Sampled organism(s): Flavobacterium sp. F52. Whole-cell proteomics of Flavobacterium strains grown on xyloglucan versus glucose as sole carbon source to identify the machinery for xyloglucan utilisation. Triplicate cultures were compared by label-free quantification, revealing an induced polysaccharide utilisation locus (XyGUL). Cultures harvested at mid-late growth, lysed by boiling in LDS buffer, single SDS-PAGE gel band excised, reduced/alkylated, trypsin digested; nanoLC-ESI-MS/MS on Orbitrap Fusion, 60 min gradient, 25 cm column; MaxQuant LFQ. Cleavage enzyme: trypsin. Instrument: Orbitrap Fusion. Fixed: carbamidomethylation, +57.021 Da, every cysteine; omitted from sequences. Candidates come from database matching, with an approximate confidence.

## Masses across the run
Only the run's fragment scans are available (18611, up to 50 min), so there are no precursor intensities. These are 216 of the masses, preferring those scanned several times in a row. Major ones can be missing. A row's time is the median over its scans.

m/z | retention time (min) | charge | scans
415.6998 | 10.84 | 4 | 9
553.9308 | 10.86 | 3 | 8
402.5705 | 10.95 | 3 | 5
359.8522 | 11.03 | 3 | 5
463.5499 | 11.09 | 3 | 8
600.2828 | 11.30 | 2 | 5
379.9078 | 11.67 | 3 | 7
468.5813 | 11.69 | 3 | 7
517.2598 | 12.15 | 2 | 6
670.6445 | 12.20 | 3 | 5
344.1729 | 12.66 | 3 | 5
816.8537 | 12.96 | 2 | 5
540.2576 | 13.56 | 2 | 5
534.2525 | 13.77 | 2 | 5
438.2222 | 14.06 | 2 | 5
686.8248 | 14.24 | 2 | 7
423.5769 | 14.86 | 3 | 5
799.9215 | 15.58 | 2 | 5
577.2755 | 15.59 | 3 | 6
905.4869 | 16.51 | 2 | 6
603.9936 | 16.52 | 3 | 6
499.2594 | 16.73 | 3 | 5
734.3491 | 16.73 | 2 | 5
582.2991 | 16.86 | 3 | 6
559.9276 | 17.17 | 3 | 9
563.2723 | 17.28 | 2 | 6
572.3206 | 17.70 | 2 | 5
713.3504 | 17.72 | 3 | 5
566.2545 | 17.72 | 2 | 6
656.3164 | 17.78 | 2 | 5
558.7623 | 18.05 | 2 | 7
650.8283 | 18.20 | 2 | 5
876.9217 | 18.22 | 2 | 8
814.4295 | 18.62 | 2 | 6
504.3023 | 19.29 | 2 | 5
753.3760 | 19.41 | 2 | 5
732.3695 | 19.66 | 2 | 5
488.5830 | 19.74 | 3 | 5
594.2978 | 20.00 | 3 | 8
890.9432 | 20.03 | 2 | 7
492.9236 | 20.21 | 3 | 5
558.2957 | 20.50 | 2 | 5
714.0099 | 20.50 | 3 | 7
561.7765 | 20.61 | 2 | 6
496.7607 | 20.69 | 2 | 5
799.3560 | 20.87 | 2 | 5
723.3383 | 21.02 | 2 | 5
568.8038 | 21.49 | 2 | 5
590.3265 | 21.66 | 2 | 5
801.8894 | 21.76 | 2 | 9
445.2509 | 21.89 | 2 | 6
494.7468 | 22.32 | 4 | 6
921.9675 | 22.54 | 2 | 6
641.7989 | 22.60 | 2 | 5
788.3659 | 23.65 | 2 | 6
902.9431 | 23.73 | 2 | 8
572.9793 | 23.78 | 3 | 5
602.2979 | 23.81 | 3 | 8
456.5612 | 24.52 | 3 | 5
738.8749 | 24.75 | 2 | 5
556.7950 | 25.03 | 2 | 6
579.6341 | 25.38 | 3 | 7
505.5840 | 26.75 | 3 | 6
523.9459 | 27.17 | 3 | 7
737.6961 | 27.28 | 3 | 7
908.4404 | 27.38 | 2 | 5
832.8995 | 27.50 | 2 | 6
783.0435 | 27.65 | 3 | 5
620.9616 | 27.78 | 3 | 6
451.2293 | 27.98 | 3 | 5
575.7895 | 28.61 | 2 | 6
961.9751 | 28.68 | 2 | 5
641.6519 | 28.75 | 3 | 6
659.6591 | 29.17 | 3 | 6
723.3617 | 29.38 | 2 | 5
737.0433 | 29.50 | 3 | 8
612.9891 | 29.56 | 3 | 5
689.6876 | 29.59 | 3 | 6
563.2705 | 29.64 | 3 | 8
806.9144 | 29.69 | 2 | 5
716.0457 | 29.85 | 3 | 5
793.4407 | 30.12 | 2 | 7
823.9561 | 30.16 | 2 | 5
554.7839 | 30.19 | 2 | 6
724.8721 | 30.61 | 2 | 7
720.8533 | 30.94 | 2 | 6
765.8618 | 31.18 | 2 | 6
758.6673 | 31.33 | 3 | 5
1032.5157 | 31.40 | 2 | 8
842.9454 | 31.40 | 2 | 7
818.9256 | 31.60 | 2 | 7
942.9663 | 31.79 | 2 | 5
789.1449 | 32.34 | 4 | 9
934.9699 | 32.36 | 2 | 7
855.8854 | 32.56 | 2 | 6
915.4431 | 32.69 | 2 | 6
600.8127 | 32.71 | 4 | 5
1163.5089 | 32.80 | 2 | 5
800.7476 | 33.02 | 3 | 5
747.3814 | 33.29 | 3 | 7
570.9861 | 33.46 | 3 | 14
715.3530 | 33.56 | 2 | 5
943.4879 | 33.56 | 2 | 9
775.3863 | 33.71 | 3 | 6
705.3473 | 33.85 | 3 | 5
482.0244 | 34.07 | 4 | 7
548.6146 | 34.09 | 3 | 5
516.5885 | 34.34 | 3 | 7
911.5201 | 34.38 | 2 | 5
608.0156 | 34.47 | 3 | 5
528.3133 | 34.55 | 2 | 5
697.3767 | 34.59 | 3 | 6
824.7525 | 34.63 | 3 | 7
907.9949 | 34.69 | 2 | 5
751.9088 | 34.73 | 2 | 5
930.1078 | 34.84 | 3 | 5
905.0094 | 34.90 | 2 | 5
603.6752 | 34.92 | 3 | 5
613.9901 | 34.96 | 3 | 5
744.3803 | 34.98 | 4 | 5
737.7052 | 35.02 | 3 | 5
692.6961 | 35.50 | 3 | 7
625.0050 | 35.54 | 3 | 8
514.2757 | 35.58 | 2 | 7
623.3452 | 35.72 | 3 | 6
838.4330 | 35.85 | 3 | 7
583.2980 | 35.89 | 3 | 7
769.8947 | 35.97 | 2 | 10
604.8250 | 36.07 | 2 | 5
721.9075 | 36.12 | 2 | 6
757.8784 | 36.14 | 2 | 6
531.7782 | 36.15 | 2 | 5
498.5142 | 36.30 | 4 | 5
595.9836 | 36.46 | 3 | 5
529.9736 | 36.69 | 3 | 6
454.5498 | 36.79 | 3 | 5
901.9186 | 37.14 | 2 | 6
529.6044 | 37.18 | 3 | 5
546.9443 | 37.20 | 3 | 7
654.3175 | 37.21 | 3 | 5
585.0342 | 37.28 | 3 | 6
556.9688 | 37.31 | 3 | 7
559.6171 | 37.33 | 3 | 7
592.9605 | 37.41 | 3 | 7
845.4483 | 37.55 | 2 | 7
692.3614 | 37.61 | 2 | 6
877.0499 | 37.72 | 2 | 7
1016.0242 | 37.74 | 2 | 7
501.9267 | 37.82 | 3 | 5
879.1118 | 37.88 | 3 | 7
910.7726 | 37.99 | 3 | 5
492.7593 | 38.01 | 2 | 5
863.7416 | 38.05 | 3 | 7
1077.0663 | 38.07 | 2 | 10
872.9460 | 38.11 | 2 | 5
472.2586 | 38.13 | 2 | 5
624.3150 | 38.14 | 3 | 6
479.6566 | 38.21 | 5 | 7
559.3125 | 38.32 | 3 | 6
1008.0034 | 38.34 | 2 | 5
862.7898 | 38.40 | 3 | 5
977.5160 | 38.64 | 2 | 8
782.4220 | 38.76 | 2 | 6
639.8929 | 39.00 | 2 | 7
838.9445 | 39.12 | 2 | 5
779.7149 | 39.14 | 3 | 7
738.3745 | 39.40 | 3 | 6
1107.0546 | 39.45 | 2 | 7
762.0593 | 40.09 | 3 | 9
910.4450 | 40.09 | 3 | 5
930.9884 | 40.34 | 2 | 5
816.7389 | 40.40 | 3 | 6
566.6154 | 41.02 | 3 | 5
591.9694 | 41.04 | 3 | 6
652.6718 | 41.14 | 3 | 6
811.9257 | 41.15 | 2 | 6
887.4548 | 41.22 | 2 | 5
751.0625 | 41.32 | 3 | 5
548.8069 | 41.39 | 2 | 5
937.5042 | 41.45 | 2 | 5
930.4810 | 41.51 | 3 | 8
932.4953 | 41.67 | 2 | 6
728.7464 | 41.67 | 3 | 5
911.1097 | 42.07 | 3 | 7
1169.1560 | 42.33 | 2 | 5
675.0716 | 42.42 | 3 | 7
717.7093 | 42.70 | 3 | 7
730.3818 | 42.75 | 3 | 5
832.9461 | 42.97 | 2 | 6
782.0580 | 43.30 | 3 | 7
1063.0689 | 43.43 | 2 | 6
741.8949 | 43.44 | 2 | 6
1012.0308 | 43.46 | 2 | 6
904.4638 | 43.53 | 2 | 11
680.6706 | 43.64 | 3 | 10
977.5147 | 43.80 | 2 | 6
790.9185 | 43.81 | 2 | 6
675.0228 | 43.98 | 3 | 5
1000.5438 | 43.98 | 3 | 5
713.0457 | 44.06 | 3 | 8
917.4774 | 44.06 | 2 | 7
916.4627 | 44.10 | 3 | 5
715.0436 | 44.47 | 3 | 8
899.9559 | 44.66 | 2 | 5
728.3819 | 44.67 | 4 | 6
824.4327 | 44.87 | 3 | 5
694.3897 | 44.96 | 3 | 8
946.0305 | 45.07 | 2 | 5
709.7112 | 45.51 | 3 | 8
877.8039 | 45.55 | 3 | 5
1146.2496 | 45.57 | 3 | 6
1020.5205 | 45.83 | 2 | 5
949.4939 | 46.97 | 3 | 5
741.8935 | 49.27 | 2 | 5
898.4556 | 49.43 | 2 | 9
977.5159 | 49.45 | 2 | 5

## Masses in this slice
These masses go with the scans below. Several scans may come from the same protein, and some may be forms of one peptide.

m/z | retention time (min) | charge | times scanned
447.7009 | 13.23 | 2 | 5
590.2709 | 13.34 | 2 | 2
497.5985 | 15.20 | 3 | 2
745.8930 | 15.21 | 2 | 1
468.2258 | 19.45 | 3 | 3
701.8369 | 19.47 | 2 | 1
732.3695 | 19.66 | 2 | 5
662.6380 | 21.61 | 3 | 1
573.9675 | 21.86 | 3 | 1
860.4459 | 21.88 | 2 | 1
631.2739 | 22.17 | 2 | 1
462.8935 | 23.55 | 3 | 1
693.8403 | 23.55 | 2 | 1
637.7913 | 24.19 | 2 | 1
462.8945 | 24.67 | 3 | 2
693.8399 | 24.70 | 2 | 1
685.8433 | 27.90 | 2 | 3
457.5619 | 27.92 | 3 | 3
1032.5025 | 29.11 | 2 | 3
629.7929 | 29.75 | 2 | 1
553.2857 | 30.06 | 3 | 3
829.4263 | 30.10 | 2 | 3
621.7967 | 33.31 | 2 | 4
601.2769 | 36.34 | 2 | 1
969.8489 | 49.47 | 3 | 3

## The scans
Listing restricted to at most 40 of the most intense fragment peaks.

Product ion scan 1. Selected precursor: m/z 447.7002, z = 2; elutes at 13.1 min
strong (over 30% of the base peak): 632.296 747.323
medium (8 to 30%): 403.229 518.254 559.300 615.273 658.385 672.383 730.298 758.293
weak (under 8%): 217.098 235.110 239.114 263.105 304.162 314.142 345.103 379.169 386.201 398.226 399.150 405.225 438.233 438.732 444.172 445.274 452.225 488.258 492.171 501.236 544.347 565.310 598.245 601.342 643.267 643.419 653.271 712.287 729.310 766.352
Peak assignments: 304.162 = y(2) +ER, 403.229 = y(3) +V, 518.254 = y(4) +D, 632.296 = y(5) +N, 747.323 = y(6) +D, 263.105 = b(2) +FD, 492.171 = b(4) +ND, 386.201 = y(3)-NH3, 501.236 = y(4)-NH3, 615.273 = y(5)-NH3, 729.310 = y(6)-H2O, 730.298 = y(6)-NH3, 235.110 = a(2), 345.103 = internal-DND, 444.172 = internal-DNDV
Best match: FDNDVER
Certainty: very high

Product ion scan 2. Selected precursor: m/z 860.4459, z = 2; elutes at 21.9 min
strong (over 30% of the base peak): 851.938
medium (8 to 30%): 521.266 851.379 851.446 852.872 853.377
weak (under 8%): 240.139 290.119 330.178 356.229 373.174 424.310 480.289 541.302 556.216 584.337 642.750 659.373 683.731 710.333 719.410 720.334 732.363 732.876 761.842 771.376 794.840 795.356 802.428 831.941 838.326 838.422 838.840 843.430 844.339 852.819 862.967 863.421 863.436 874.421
Peak assignments: 732.363 = y(12)++, 356.229 = b(3) +QKV, 584.337 = b(5) +LD, 851.446 = p-H2O++, 851.938 = p-NH3++, 373.174 = internal-KED
Best match: QKVLDYIEKEDSPR
Certainty: low

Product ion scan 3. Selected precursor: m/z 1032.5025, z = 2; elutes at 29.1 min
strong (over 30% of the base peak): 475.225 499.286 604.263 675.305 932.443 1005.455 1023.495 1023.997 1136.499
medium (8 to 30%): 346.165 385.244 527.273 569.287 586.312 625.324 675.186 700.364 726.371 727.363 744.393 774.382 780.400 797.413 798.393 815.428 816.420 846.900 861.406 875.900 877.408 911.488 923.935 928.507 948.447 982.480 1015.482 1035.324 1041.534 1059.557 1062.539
Peak assignments: 475.225 = y(4), 604.263 = y(5) +E, 675.305 = y(6) +A, 774.382 = y(7) +V, 861.406 = y(8) +S, 948.447 = y(9) +S, 1005.455 = y(10) +G, 1136.499 = y(11) +M, 875.900 = y(18)++, 932.443 = y(19)++ +L, 385.244 = b(4), 499.286 = b(5) +N, 586.312 = b(6) +S, 744.393 = b(8) +GT, 815.428 = b(9) +A, 928.507 = b(10) +I, 1059.557 = b(11) +M, 923.935 = y(19)-NH3++, 569.287 = b(6)-NH3, 625.324 = b(7)-H2O, 726.371 = b(8)-H2O, 727.363 = b(8)-NH3, 797.413 = b(9)-H2O, 798.393 = b(9)-NH3, 911.488 = b(10)-NH3, 1041.534 = b(11)-H2O, 1023.495 = p-H2O++, 1023.997 = p-NH3++
Best match: TVLANSGTAIMGSSVAEGENR
Certainty: very high

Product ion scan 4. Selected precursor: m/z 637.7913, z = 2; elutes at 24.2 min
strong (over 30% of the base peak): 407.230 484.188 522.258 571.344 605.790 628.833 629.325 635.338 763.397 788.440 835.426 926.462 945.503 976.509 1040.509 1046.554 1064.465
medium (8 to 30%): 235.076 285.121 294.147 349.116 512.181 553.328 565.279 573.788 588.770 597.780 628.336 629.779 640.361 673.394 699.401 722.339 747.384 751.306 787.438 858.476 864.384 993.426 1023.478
Peak assignments: 294.147 = y(2) +M[Oxidation]K, 407.230 = y(3) +L, 522.258 = y(4) +D, 635.338 = y(5) +L, 763.397 = y(6) +Q, 926.462 = y(7) +Y, 1040.509 = y(8) +N, 235.076 = b(2) +SM[Oxidation], 349.116 = b(3) +N, 512.181 = b(4) +Y, 571.344 = y(5)-CH4SO, 699.401 = y(6)-CH4SO, 976.509 = y(8)-CH4SO, 1023.478 = y(8)-NH3, 1064.465 = b(9)-CH4SO, 484.188 = a(4), 605.790 = p-CH4SO++
Best match: SM[Oxidation]NYQLDLM[Oxidation]K
Certainty: very high
Another precursor seems to contribute: NLTSANSINIAR (2+, m/z 637.34): 673.394 = y(6), 787.438 = y(7), 858.476 = y(8), 945.503 = y(9), 1046.554 = y(10)

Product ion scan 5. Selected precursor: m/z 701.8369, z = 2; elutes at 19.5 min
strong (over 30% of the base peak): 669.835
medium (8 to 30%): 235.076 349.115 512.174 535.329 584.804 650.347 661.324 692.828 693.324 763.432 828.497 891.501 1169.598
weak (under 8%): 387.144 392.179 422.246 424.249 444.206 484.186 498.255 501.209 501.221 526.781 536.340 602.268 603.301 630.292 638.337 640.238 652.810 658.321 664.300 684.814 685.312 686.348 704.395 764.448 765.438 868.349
Relative to scan 4, the neutral mass is about 128.09 Da heavier. The peaks in common include that scan's b(2), b(3) and b(4). Shifted by that mass: that scan's y(2) to 422.246 (y(3) here), y(3) to 535.329 (y(4) here), y(4) to 650.347 (y(5) here), y(5) to 763.432 (y(6) here), y(6) to 891.501 (y(7) here).
Peak assignments: 422.246 = y(3) +M[Oxidation]KK, 535.329 = y(4) +L, 650.347 = y(5) +D, 763.432 = y(6) +L, 891.501 = y(7) +Q, 584.804 = y(9)++ +NY, 658.321 = y(10)++ +M[Oxidation], 235.076 = b(2) +SM[Oxidation], 349.115 = b(3) +N, 512.174 = b(4) +Y, 640.238 = b(5) +Q, 868.349 = b(7) +LD, 484.186 = a(4), 669.835 = p-CH4SO++, 692.828 = p-H2O++, 693.324 = p-NH3++
Best match: SM[Oxidation]NYQLDLM[Oxidation]KK
Certainty: very high

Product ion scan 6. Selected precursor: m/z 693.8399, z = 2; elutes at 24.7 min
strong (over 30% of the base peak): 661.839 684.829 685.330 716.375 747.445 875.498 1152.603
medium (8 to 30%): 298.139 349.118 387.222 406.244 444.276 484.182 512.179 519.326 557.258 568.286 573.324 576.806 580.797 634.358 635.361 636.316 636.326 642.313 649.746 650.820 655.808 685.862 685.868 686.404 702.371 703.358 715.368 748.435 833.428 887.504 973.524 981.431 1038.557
Against scan 5, this peptide measures about 15.99 Da lighter. Recurring here: that scan's b(3) and b(4). Moved by the same mass: that scan's y(3) to 406.244, y(4) to 519.326, y(5) to 634.358, y(6) to 747.445, y(7) to 875.498.
Peak assignments: 406.244 = y(3) +MKK, 519.326 = y(4) +L, 634.358 = y(5) +D, 747.445 = y(6) +L, 875.498 = y(7) +Q, 1038.557 = y(8) +Y, 1152.603 = y(9) +N, 576.806 = y(9)++, 349.118 = b(3) +SM[Oxidation]N, 512.179 = b(4) +Y, 981.431 = b(8), 568.286 = y(9)-NH3++, 484.182 = a(4), 661.839 = p-CH4SO++, 684.829 = p-H2O++, 685.330 = p-NH3++
Best match: SM[Oxidation]NYQLDLMKK
Certainty: very high

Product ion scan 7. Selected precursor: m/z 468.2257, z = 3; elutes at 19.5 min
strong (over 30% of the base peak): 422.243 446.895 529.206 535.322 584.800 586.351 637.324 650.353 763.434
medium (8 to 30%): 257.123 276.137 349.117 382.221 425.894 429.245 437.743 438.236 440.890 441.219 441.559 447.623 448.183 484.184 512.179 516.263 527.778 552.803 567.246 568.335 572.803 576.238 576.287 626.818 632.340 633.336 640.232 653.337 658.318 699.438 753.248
Same neutral mass as scan 5, in a different charge state and at about the same time. Recurring here: that scan's b(4), b(5), y(3), y(4), y(5), y(6), y(9)++ and y(10)++.
Peak assignments: 422.243 = y(3) +M[Oxidation]KK, 535.322 = y(4) +L, 650.353 = y(5) +D, 763.434 = y(6) +L, 382.221 = y(6)++, 527.778 = y(8)++ +YQ, 584.800 = y(9)++ +N, 658.318 = y(10)++ +M[Oxidation], 349.117 = b(3) +SM[Oxidation]N, 512.179 = b(4) +Y, 640.232 = b(5) +Q, 586.351 = y(5)-CH4SO, 632.340 = y(5)-H2O, 633.336 = y(5)-NH3, 699.438 = y(6)-CH4SO, 437.743 = y(7)-NH3++, 552.803 = y(9)-CH4SO++, 576.287 = y(9)-NH3++, 448.183 = b(4)-CH4SO, 576.238 = b(5)-CH4SO, 484.184 = a(4), 446.895 = p-CH4SO+++, 276.137 = internal-M[Oxidation]K
Best match: SM[Oxidation]NYQLDLM[Oxidation]KK
Certainty: very high

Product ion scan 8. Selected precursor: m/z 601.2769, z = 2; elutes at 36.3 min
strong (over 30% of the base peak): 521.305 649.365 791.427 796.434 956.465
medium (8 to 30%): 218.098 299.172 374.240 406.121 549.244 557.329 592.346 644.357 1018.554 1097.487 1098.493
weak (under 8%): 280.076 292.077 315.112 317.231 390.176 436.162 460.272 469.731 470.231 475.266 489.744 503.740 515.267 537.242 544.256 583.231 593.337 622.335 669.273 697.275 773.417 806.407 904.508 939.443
Peak assignments: 374.240 = y(4), 521.305 = y(5) +F, 592.346 = y(6) +A, 649.365 = y(7) +G, 796.434 = y(8) +F, 956.465 = y(9) +C, 544.256 = y(10)++ +M, 406.121 = b(3) +NMC, 939.443 = y(9)-NH3, 218.098 = a(2), 292.077 = internal-MC, 436.162 = internal-CFGA
Best match: NMCFGAFGGIK
Certainty: very high

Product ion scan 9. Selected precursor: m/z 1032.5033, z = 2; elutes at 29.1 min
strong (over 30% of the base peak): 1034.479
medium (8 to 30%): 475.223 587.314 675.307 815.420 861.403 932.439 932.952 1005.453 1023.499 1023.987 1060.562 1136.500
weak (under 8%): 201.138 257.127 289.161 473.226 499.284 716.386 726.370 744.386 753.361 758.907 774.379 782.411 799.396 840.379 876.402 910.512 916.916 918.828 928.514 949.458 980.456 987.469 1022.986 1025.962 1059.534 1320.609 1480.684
Same precursor as scan 3 and at about the same time. Shared peaks include that scan's b(11), y(4), y(6), y(7), y(8), y(10), y(11) and y(19)++.
Peak assignments: 289.161 = y(2) +NR, 475.223 = y(4) +GE, 675.307 = y(6) +AE, 774.379 = y(7) +V, 861.403 = y(8) +S, 1005.453 = y(10) +GS, 1136.500 = y(11) +M, 1320.609 = y(13) +AI, 840.379 = y(17)++, 932.439 = y(19)++ +LA, 499.284 = b(5), 744.386 = b(8) +SGT, 815.420 = b(9) +A, 928.514 = b(10) +I, 1059.534 = b(11) +M, 726.370 = b(8)-H2O, 910.512 = b(10)-H2O, 716.386 = a(8), 1023.499 = p-H2O++, 1023.987 = p-NH3++
Best match: TVLANSGTAIMGSSVAEGENR
Certainty: very high

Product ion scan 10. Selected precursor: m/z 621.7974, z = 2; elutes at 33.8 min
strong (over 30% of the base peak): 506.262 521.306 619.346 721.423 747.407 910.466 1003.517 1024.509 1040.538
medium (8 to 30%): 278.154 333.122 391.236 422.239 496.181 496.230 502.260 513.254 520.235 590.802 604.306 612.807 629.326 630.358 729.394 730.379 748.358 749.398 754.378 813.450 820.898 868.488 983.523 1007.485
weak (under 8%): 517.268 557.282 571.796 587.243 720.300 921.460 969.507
Peak assignments: 278.154 = y(2) +MK, 391.236 = y(3) +L, 506.262 = y(4) +D, 619.346 = y(5) +L, 747.407 = y(6) +Q, 910.466 = y(7) +Y, 1024.509 = y(8) +N, 333.122 = b(3) +SMN, 496.181 = b(4) +Y, 729.394 = y(6)-H2O, 730.379 = y(6)-NH3, 1007.485 = y(8)-NH3, 720.300 = b(6)-NH3, 520.235 = internal-YQLD
Best match: SMNYQLDLMK
Certainty: very high

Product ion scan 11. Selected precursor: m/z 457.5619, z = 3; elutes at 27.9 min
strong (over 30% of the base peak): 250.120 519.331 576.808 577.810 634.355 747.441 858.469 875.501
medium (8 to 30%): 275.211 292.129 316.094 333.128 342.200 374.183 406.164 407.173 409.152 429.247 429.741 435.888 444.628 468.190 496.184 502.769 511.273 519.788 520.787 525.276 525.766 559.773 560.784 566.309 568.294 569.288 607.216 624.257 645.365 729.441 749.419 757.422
Compared with scan 6, the neutral mass is about 16.00 Da lighter. Recurring here: that scan's y(4), y(5), y(6), y(7) and y(9)++. Shifted by that mass: scan 6's b(4) to 496.184.
Peak assignments: 275.211 = y(2) +KK, 519.331 = y(4) +LM, 634.355 = y(5) +D, 747.441 = y(6) +L, 875.501 = y(7) +Q, 519.788 = y(8)++ +Y, 576.808 = y(9)++ +N, 333.128 = b(3) +SMN, 496.184 = b(4) +Y, 624.257 = b(5) +Q, 729.441 = y(6)-H2O, 858.469 = y(7)-NH3, 429.247 = y(7)-H2O++, 429.741 = y(7)-NH3++, 511.273 = y(8)-NH3++, 568.294 = y(9)-NH3++, 316.094 = b(3)-NH3, 607.216 = b(5)-NH3, 468.190 = a(4), 292.129 = internal-YQ, 342.200 = internal-LDL, 409.152 = internal-MNY
Best match: SMNYQLDLMKK
Certainty: very high

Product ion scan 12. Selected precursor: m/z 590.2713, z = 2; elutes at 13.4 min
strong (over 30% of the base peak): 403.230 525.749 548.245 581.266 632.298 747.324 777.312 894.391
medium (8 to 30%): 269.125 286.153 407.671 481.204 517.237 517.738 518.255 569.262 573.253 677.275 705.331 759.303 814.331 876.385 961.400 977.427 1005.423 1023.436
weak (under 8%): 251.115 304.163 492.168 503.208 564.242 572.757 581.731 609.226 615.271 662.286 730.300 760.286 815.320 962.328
Relative to scan 1, this peptide measures about 285.14 Da heavier. The peaks in common include that scan's y(2), y(3), y(4), y(5) and y(6). Moved by the same mass: that scan's b(2) to 548.245 (b(4) here), b(4) to 777.312 (b(6) here).
Peak assignments: 304.163 = y(2) +ER, 403.230 = y(3) +V, 518.255 = y(4) +D, 632.298 = y(5) +N, 747.324 = y(6) +D, 894.391 = y(7) +F, 525.749 = y(8)++ +R, 286.153 = b(2) +ER, 548.245 = b(4) +FD, 662.286 = b(5) +N, 777.312 = b(6) +D, 876.385 = b(7) +V, 1005.423 = b(8) +E, 251.115 = y(4)-NH3++, 615.271 = y(5)-NH3, 730.300 = y(6)-NH3, 517.237 = y(8)-NH3++, 269.125 = b(2)-NH3, 759.303 = b(6)-H2O, 760.286 = b(6)-NH3, 977.427 = a(8), 581.266 = p-H2O++, 492.168 = internal-FDND, 517.738 = y(8)-NH3++ isotope
Best match: ERFDNDVER
Certainty: very high
Another precursor seems to contribute: SMFHDDNDAK (2+, m/z 590.24): 503.208 = b(4), 677.275 = y(6), 814.331 = y(7), 961.400 = y(8), 962.328 = b(8)

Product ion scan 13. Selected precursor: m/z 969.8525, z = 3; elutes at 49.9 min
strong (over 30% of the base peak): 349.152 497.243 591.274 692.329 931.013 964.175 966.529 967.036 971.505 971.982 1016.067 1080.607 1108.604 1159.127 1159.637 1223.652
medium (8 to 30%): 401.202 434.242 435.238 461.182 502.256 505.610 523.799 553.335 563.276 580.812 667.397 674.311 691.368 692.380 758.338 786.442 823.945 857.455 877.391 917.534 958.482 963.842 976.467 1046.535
Peak assignments: 691.368 = y(6), 917.534 = y(8) +LI, 523.799 = y(9)++ +E, 823.945 = y(15)++, 931.013 = y(17)++ +TI, 966.529 = y(18)++ +A, 1016.067 = y(19)++ +V, 1108.604 = y(21)++ +GQ, 1159.127 = y(22)++ +T, 1223.652 = y(23)++ +E, 349.152 = b(3) +FSN, 591.274 = b(5) +LE, 692.329 = b(6) +T, 877.391 = b(8) +GQ, 976.467 = b(9) +V, 786.442 = y(7)-H2O, 674.311 = b(6)-H2O, 563.276 = a(5), 963.842 = p-H2O+++, 964.175 = p-NH3+++, 401.202 = internal-LETG, 967.036 = y(18)++ isotope, 1159.637 = y(22)++ isotope
Best match: FSNLETGQVATIDATISLELITEASKR
Certainty: high

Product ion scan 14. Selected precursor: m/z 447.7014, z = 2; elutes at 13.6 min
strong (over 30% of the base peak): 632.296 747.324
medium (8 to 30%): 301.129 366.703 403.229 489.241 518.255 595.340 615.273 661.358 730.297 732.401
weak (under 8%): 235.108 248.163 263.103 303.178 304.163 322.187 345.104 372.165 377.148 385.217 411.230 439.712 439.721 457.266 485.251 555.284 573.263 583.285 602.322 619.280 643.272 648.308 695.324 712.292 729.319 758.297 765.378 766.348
Same precursor as scan 1 and at about the same time. The peaks in common include scan 1's b(2), y(2), y(3), y(4), y(5) and y(6).
Peak assignments: 304.163 = y(2) +ER, 403.229 = y(3) +V, 518.255 = y(4) +D, 632.296 = y(5) +N, 747.324 = y(6) +D, 263.103 = b(2) +FD, 377.148 = b(3) +N, 385.217 = y(3)-H2O, 615.273 = y(5)-NH3, 729.319 = y(6)-H2O, 730.297 = y(6)-NH3, 235.108 = a(2), 345.104 = internal-DND
Best match: FDNDVER
Certainty: very high
Another precursor seems to contribute: YHALYTK (2+, m/z 448.24): 301.129 = b(2), 372.165 = b(3), 485.251 = b(4), 595.340 = y(5), 732.401 = y(6)

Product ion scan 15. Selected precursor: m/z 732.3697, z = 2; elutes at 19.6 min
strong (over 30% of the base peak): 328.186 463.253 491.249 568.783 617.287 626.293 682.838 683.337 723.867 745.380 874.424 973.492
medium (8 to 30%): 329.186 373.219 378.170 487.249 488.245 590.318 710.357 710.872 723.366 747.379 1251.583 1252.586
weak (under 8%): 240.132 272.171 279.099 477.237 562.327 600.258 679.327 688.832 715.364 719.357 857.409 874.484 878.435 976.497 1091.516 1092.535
Peak assignments: 272.171 = y(2) +PR, 973.492 = y(8), 487.249 = y(8)++, 568.783 = y(9)++ +Y, 1251.583 = y(10) +D, 626.293 = y(10)++, 682.838 = y(11)++ +L, 328.186 = b(3) +VLD, 491.249 = b(4) +Y, 617.287 = y(10)-H2O++, 715.364 = b(6)-H2O, 463.253 = a(4), 723.366 = p-H2O++, 279.099 = internal-DY, 683.337 = y(11)++ isotope, 1252.586 = y(10) isotope
Best match: VLDYIEKEDSPR
Certainty: moderate
Other possibilities: VLDYIEKDESPR (very low)
The order of two neighbouring residues is in doubt.

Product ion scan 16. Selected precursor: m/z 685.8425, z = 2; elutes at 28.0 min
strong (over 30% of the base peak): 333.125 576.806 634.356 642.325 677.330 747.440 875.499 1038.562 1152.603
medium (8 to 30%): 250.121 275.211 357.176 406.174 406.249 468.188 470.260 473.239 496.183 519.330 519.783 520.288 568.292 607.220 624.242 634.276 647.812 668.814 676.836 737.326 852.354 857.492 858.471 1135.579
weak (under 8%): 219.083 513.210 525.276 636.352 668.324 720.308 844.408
Same neutral mass as scan 11, in a different charge state and at about the same time. The peaks in common include scan 11's b(4), b(5), y(4), y(5), y(6), y(7), y(8)++ and y(9)++.
Peak assignments: 406.249 = y(3) +MKK, 519.330 = y(4) +L, 634.356 = y(5) +D, 747.440 = y(6) +L, 875.499 = y(7) +Q, 1038.562 = y(8) +Y, 519.783 = y(8)++, 1152.603 = y(9) +N, 576.806 = y(9)++, 642.325 = y(10)++ +M, 333.125 = b(3) +SMN, 496.183 = b(4) +Y, 624.242 = b(5) +Q, 737.326 = b(6) +L, 852.354 = b(7) +D, 857.492 = y(7)-H2O, 858.471 = y(7)-NH3, 1135.579 = y(9)-NH3, 568.292 = y(9)-NH3++, 607.220 = b(5)-NH3, 468.188 = a(4), 676.836 = p-H2O++, 677.330 = p-NH3++, 357.176 = internal-QLD, 406.174 = internal-NYQ, 470.260 = internal-QLDL, 473.239 = internal-LDLM, 520.288 = y(8)++ isotope
Best match: SMNYQLDLMKK
Certainty: very high

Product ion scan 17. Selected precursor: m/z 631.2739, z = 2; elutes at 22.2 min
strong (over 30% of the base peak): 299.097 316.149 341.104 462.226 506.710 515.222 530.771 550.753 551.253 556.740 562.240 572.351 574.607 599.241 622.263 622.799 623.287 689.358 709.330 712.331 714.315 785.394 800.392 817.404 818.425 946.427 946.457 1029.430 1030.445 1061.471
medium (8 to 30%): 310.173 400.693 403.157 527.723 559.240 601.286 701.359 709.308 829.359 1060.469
Peak assignments: 599.241 = y(5), 712.331 = y(6) +L, 946.427 = y(8) +SF, 1060.469 = y(9) +N, 403.157 = b(4), 1029.430 = b(9), 515.222 = b(9)++, 299.097 = b(3)-NH3, 506.710 = b(9)-NH3++, 622.263 = p-H2O++
Best match: SNNSFLHDNVD
Certainty: very high

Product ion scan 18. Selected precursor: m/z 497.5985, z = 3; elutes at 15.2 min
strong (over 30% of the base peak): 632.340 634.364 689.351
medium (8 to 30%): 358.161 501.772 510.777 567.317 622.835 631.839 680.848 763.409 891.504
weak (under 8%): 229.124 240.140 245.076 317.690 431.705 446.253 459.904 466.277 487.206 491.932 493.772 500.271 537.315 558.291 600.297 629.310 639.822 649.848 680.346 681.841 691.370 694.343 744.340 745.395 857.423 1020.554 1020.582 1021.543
Peak assignments: 466.277 = y(3) +YKR, 537.315 = y(4) +A, 634.364 = y(5) +P, 317.690 = y(5)++, 763.409 = y(6) +E, 891.504 = y(7) +K, 446.253 = y(7)++, 1020.554 = y(8) +E, 510.777 = y(8)++, 567.317 = y(9)++ +L, 631.839 = y(10)++ +E, 689.351 = y(11)++ +D, 459.904 = y(11)+++, 358.161 = b(3) +IDE, 857.423 = b(7), 745.395 = y(6)-H2O, 501.772 = y(8)-H2O++, 622.835 = y(10)-H2O++, 680.346 = y(11)-H2O++, 680.848 = y(11)-NH3++, 245.076 = internal-DE, 487.206 = internal-DELE, 500.271 = internal-ELEK, 632.340 = y(10)++ isotope
Best match: IDELEKEPAYKR
Certainty: very high

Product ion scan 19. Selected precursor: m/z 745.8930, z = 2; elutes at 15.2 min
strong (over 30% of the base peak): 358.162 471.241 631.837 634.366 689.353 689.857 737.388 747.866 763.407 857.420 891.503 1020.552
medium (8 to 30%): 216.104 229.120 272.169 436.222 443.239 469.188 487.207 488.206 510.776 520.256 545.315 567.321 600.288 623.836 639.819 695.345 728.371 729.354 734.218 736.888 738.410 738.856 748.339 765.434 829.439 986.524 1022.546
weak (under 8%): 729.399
Same neutral mass as scan 18, at another charge and at about the same time. Shared peaks include scan 18's y(5), y(6), y(7), y(8), y(8)++, y(9)++, y(10)++ and y(11)++.
Peak assignments: 634.366 = y(5), 763.407 = y(6) +E, 891.503 = y(7) +K, 1020.552 = y(8) +E, 510.776 = y(8)++, 567.321 = y(9)++ +L, 631.837 = y(10)++ +E, 689.353 = y(11)++ +D, 229.120 = b(2) +ID, 358.162 = b(3) +E, 471.241 = b(4) +L, 600.288 = b(5) +E, 728.371 = b(6) +K, 857.420 = b(7) +E, 736.888 = p-H2O++, 737.388 = p-NH3++
Best match: IDELEKEPAYKR
Certainty: very high

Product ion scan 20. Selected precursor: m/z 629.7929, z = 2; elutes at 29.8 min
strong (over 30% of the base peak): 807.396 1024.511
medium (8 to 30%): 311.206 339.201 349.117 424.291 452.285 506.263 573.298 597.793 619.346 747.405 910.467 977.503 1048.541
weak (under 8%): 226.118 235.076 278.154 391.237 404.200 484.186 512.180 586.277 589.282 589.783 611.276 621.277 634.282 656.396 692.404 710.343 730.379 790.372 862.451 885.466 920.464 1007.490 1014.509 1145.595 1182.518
Relative to scan 4, the neutral mass is about 16.00 Da lighter. The peaks in common include scan 4's b(2), b(3) and b(4). Shifted by that mass: that scan's y(2) to 278.154, y(3) to 391.237, y(4) to 506.263, y(5) to 619.346, y(6) to 747.405.
Peak assignments: 278.154 = y(2) +MK, 391.237 = y(3) +L, 506.263 = y(4) +D, 619.346 = y(5) +L, 747.405 = y(6) +Q, 910.467 = y(7) +Y, 1024.511 = y(8) +N, 586.277 = y(9)++ +M[Oxidation], 235.076 = b(2) +SM[Oxidation], 349.117 = b(3) +N, 512.180 = b(4) +Y, 730.379 = y(6)-NH3, 1007.490 = y(8)-NH3, 484.186 = a(4), 597.793 = p-CH4SO++, 621.277 = p-NH3++
Best match: SM[Oxidation]NYQLDLMK
Certainty: very high

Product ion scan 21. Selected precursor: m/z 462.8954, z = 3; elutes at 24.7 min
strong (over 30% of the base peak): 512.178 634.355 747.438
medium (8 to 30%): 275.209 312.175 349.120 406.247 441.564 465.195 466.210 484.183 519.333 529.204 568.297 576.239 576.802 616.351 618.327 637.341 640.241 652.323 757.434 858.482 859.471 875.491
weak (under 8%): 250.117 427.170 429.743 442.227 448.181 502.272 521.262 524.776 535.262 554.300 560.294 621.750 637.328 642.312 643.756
Same neutral mass as scan 6, at another charge and at about the same time. The peaks in common include that scan's b(3), b(4), y(3), y(4), y(5), y(6), y(7) and y(9)++.
Peak assignments: 275.209 = y(2) +KK, 406.247 = y(3) +M, 519.333 = y(4) +L, 634.355 = y(5) +D, 747.438 = y(6) +L, 875.491 = y(7) +Q, 576.802 = y(9)++ +NY, 349.120 = b(3) +SM[Oxidation]N, 512.178 = b(4) +Y, 640.241 = b(5) +Q, 616.351 = y(5)-H2O, 858.482 = y(7)-NH3, 429.743 = y(7)-NH3++, 568.297 = y(9)-NH3++, 448.181 = b(4)-CH4SO, 576.239 = b(5)-CH4SO, 484.183 = a(4), 441.564 = p-CH4SO+++
Best match: SM[Oxidation]NYQLDLMKK
Certainty: very high

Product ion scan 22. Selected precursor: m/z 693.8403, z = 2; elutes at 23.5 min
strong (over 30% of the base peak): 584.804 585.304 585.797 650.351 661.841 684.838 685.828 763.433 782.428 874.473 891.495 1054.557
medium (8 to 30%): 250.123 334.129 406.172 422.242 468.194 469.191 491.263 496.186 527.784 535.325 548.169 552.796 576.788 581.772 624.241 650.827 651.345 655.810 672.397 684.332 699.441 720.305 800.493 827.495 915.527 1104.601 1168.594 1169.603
Compared with scan 7, this peptide measures about 15.99 Da lighter. Shared peaks include that scan's y(3), y(4), y(5), y(6), y(8)++ and y(9)++. Moved by the same mass: scan 7's b(4) to 496.186, b(5) to 624.241.
Peak assignments: 422.242 = y(3) +M[Oxidation]KK, 535.325 = y(4) +L, 650.351 = y(5) +D, 763.433 = y(6) +L, 891.495 = y(7) +Q, 1054.557 = y(8) +Y, 527.784 = y(8)++, 1168.594 = y(9) +N, 584.804 = y(9)++, 496.186 = b(4), 624.241 = b(5) +Q, 699.441 = y(6)-CH4SO, 827.495 = y(7)-CH4SO, 874.473 = y(7)-NH3, 1104.601 = y(9)-CH4SO, 720.305 = b(6)-NH3, 661.841 = p-CH4SO++, 684.838 = p-H2O++, 406.172 = internal-NYQ, 585.304 = y(9)++ isotope, 1169.603 = y(9) isotope
Best match: SMNYQLDLM[Oxidation]KK
Certainty: very high

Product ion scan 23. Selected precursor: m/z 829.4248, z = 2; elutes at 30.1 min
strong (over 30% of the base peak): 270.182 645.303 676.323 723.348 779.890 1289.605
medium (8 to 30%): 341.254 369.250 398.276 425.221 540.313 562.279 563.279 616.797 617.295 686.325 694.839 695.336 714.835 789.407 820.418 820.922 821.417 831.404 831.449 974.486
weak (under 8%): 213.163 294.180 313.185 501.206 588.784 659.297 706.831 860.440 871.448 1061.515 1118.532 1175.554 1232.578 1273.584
Peak assignments: 294.180 = y(2) +FK, 425.221 = y(3) +M, 562.279 = y(4) +H, 676.323 = y(5) +N, 789.407 = y(6) +I, 860.440 = y(7) +A, 974.486 = y(8) +N, 1061.515 = y(9) +S, 1118.532 = y(10) +G, 1175.554 = y(11) +G, 1232.578 = y(12) +G, 616.797 = y(12)++, 1289.605 = y(13) +G, 645.303 = y(13)++, 694.839 = y(14)++ +V, 723.348 = y(15)++ +G, 779.890 = y(16)++ +I, 213.163 = b(2) +VI, 270.182 = b(3) +G, 369.250 = b(4) +V, 540.313 = b(7) +GGG, 659.297 = y(5)-NH3, 686.325 = y(14)-NH3++, 714.835 = y(15)-NH3++, 341.254 = a(4), 820.418 = p-H2O++, 820.922 = p-NH3++, 617.295 = y(12)++ isotope, 695.336 = y(14)++ isotope, 821.417 = p-NH3++ isotope
Best match: VIGVGGGGSNAINHMFK
Certainty: very high

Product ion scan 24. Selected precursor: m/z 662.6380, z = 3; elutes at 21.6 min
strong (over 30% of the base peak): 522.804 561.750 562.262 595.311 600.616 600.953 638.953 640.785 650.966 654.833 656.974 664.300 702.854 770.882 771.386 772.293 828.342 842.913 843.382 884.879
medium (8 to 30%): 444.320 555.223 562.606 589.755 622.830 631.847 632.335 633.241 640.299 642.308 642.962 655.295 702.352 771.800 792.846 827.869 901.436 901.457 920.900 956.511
Peak assignments: -
Best match: no reliable match

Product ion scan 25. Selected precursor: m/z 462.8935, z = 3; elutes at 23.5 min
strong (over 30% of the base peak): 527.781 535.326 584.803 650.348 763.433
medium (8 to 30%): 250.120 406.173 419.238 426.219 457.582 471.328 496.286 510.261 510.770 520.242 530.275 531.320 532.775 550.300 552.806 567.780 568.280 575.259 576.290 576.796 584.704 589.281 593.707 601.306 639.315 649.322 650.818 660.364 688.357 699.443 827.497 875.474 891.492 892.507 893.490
Same neutral mass as scan 22, at another charge and at about the same time. The peaks in common include that scan's y(4), y(5), y(6), y(7), y(8)++ and y(9)++.
Peak assignments: 535.326 = y(4), 650.348 = y(5) +D, 763.433 = y(6) +L, 891.492 = y(7) +Q, 527.781 = y(8)++ +Y, 584.803 = y(9)++ +N, 471.328 = y(4)-CH4SO, 827.497 = y(7)-CH4SO, 552.806 = y(9)-CH4SO++, 576.290 = y(9)-NH3++, 406.173 = internal-NYQ, 576.796 = y(9)-NH3++ isotope
Best match: SMNYQLDLM[Oxidation]KK
Certainty: very high

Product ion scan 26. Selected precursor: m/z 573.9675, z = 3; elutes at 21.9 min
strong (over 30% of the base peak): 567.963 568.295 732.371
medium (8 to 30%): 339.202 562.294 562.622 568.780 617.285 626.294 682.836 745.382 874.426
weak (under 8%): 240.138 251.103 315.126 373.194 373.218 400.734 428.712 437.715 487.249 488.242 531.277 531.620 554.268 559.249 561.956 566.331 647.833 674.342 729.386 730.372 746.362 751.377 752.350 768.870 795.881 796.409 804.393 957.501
Peak assignments: 487.249 = y(8)++, 568.780 = y(9)++ +Y, 626.294 = y(10)++ +D, 682.836 = y(11)++ +L, 732.371 = y(12)++ +V, 796.409 = y(13)++ +K, 531.277 = y(13)+++, 617.285 = y(10)-H2O++, 339.202 = b(3)-NH3, 566.331 = b(5)-H2O, 729.386 = b(6)-H2O, 730.372 = b(6)-NH3, 567.963 = p-H2O+++, 568.295 = p-NH3+++
Best match: QKVLDYIEKEDSPR
Certainty: high

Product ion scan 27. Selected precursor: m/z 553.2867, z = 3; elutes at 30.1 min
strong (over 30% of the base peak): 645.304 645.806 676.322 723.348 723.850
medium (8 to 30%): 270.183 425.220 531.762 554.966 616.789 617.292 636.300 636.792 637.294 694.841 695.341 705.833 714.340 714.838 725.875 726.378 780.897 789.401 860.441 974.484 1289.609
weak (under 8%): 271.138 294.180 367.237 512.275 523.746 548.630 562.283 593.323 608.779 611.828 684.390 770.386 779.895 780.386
The same neutral mass as scan 23, in a different charge state and at about the same time. The peaks in common include that scan's y(7), y(8), y(12)++, y(13), y(13)++, y(14)++, y(15)++ and y(16)++.
Peak assignments: 294.180 = y(2) +FK, 425.220 = y(3) +M, 562.283 = y(4) +H, 676.322 = y(5) +N, 789.401 = y(6) +I, 860.441 = y(7) +A, 974.484 = y(8) +N, 616.789 = y(12)++, 1289.609 = y(13) +G, 645.304 = y(13)++, 694.841 = y(14)++ +V, 723.348 = y(15)++ +G, 779.895 = y(16)++ +I, 270.183 = b(3) +VIG, 636.300 = y(13)-H2O++, 636.792 = y(13)-NH3++, 714.340 = y(15)-H2O++, 714.838 = y(15)-NH3++, 780.386 = b(10)-H2O, 271.138 = internal-GVGG, 617.292 = y(12)++ isotope, 637.294 = y(13)-NH3++ isotope, 645.806 = y(13)++ isotope, 695.341 = y(14)++ isotope, 723.850 = y(15)++ isotope
Best match: VIGVGGGGSNAINHMFK
Certainty: very high

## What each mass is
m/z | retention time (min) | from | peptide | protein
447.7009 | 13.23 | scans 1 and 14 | FDNDVER | cmoA
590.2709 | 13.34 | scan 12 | ERFDNDVER | cmoA
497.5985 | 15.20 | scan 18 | IDELEKEPAYKR | ftsZ
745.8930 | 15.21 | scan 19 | IDELEKEPAYKR | ftsZ
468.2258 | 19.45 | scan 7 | SM[Oxidation]NYQLDLM[Oxidation]KK | cmoA
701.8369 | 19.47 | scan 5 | SM[Oxidation]NYQLDLM[Oxidation]KK | cmoA
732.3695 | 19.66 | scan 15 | VLDYIEKEDSPR (uncertain) | cmoA, if the peptide is right
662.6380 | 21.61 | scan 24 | unlabelled | -
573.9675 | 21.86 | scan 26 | QKVLDYIEKEDSPR | cmoA
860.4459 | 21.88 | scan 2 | QKVLDYIEKEDSPR (uncertain) | cmoA, if the peptide is right
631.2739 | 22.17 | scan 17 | SNNSFLHDNVD | ftsZ
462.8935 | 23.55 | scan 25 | SMNYQLDLM[Oxidation]KK | cmoA
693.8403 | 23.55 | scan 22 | SMNYQLDLM[Oxidation]KK | cmoA
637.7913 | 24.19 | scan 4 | SM[Oxidation]NYQLDLM[Oxidation]K | cmoA
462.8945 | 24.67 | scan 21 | SM[Oxidation]NYQLDLMKK | cmoA
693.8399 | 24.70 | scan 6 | SM[Oxidation]NYQLDLMKK | cmoA
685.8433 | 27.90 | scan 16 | SMNYQLDLMKK | cmoA
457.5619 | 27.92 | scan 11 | SMNYQLDLMKK | cmoA
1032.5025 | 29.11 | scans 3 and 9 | TVLANSGTAIMGSSVAEGENR | a variant or close relative of ftsZ
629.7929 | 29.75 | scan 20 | SM[Oxidation]NYQLDLMK | cmoA
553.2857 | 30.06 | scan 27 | VIGVGGGGSNAINHMFK | ftsZ
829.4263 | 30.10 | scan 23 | VIGVGGGGSNAINHMFK | ftsZ
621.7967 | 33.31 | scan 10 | SMNYQLDLMK | cmoA
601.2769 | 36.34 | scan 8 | NMCFGAFGGIK | cmoA
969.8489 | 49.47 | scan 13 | FSNLETGQVATIDATISLELITEASKR | cmoA

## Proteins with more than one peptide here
- Scans 1, 4, 5, 6, 7, 8, 10, 11, 12, 13, 14, 16, 20, 21, 22, 25 and 26: 7 peptides of tRNA (Cmo5U34)-methyltransferase (cmoA, A0AAC9D1T9, Flavobacterium anhuiense). These scans cover residues 11-46, 189-213 and 225-235 of its 235 residues. Scans 2 and 15 may belong here too.
- Scans 3, 9, 17, 18, 19, 23 and 27: 4 peptides of Cell division protein FtsZ (ftsZ, A0A444W1P9, Flavobacterium anhuiense) or of its close relatives.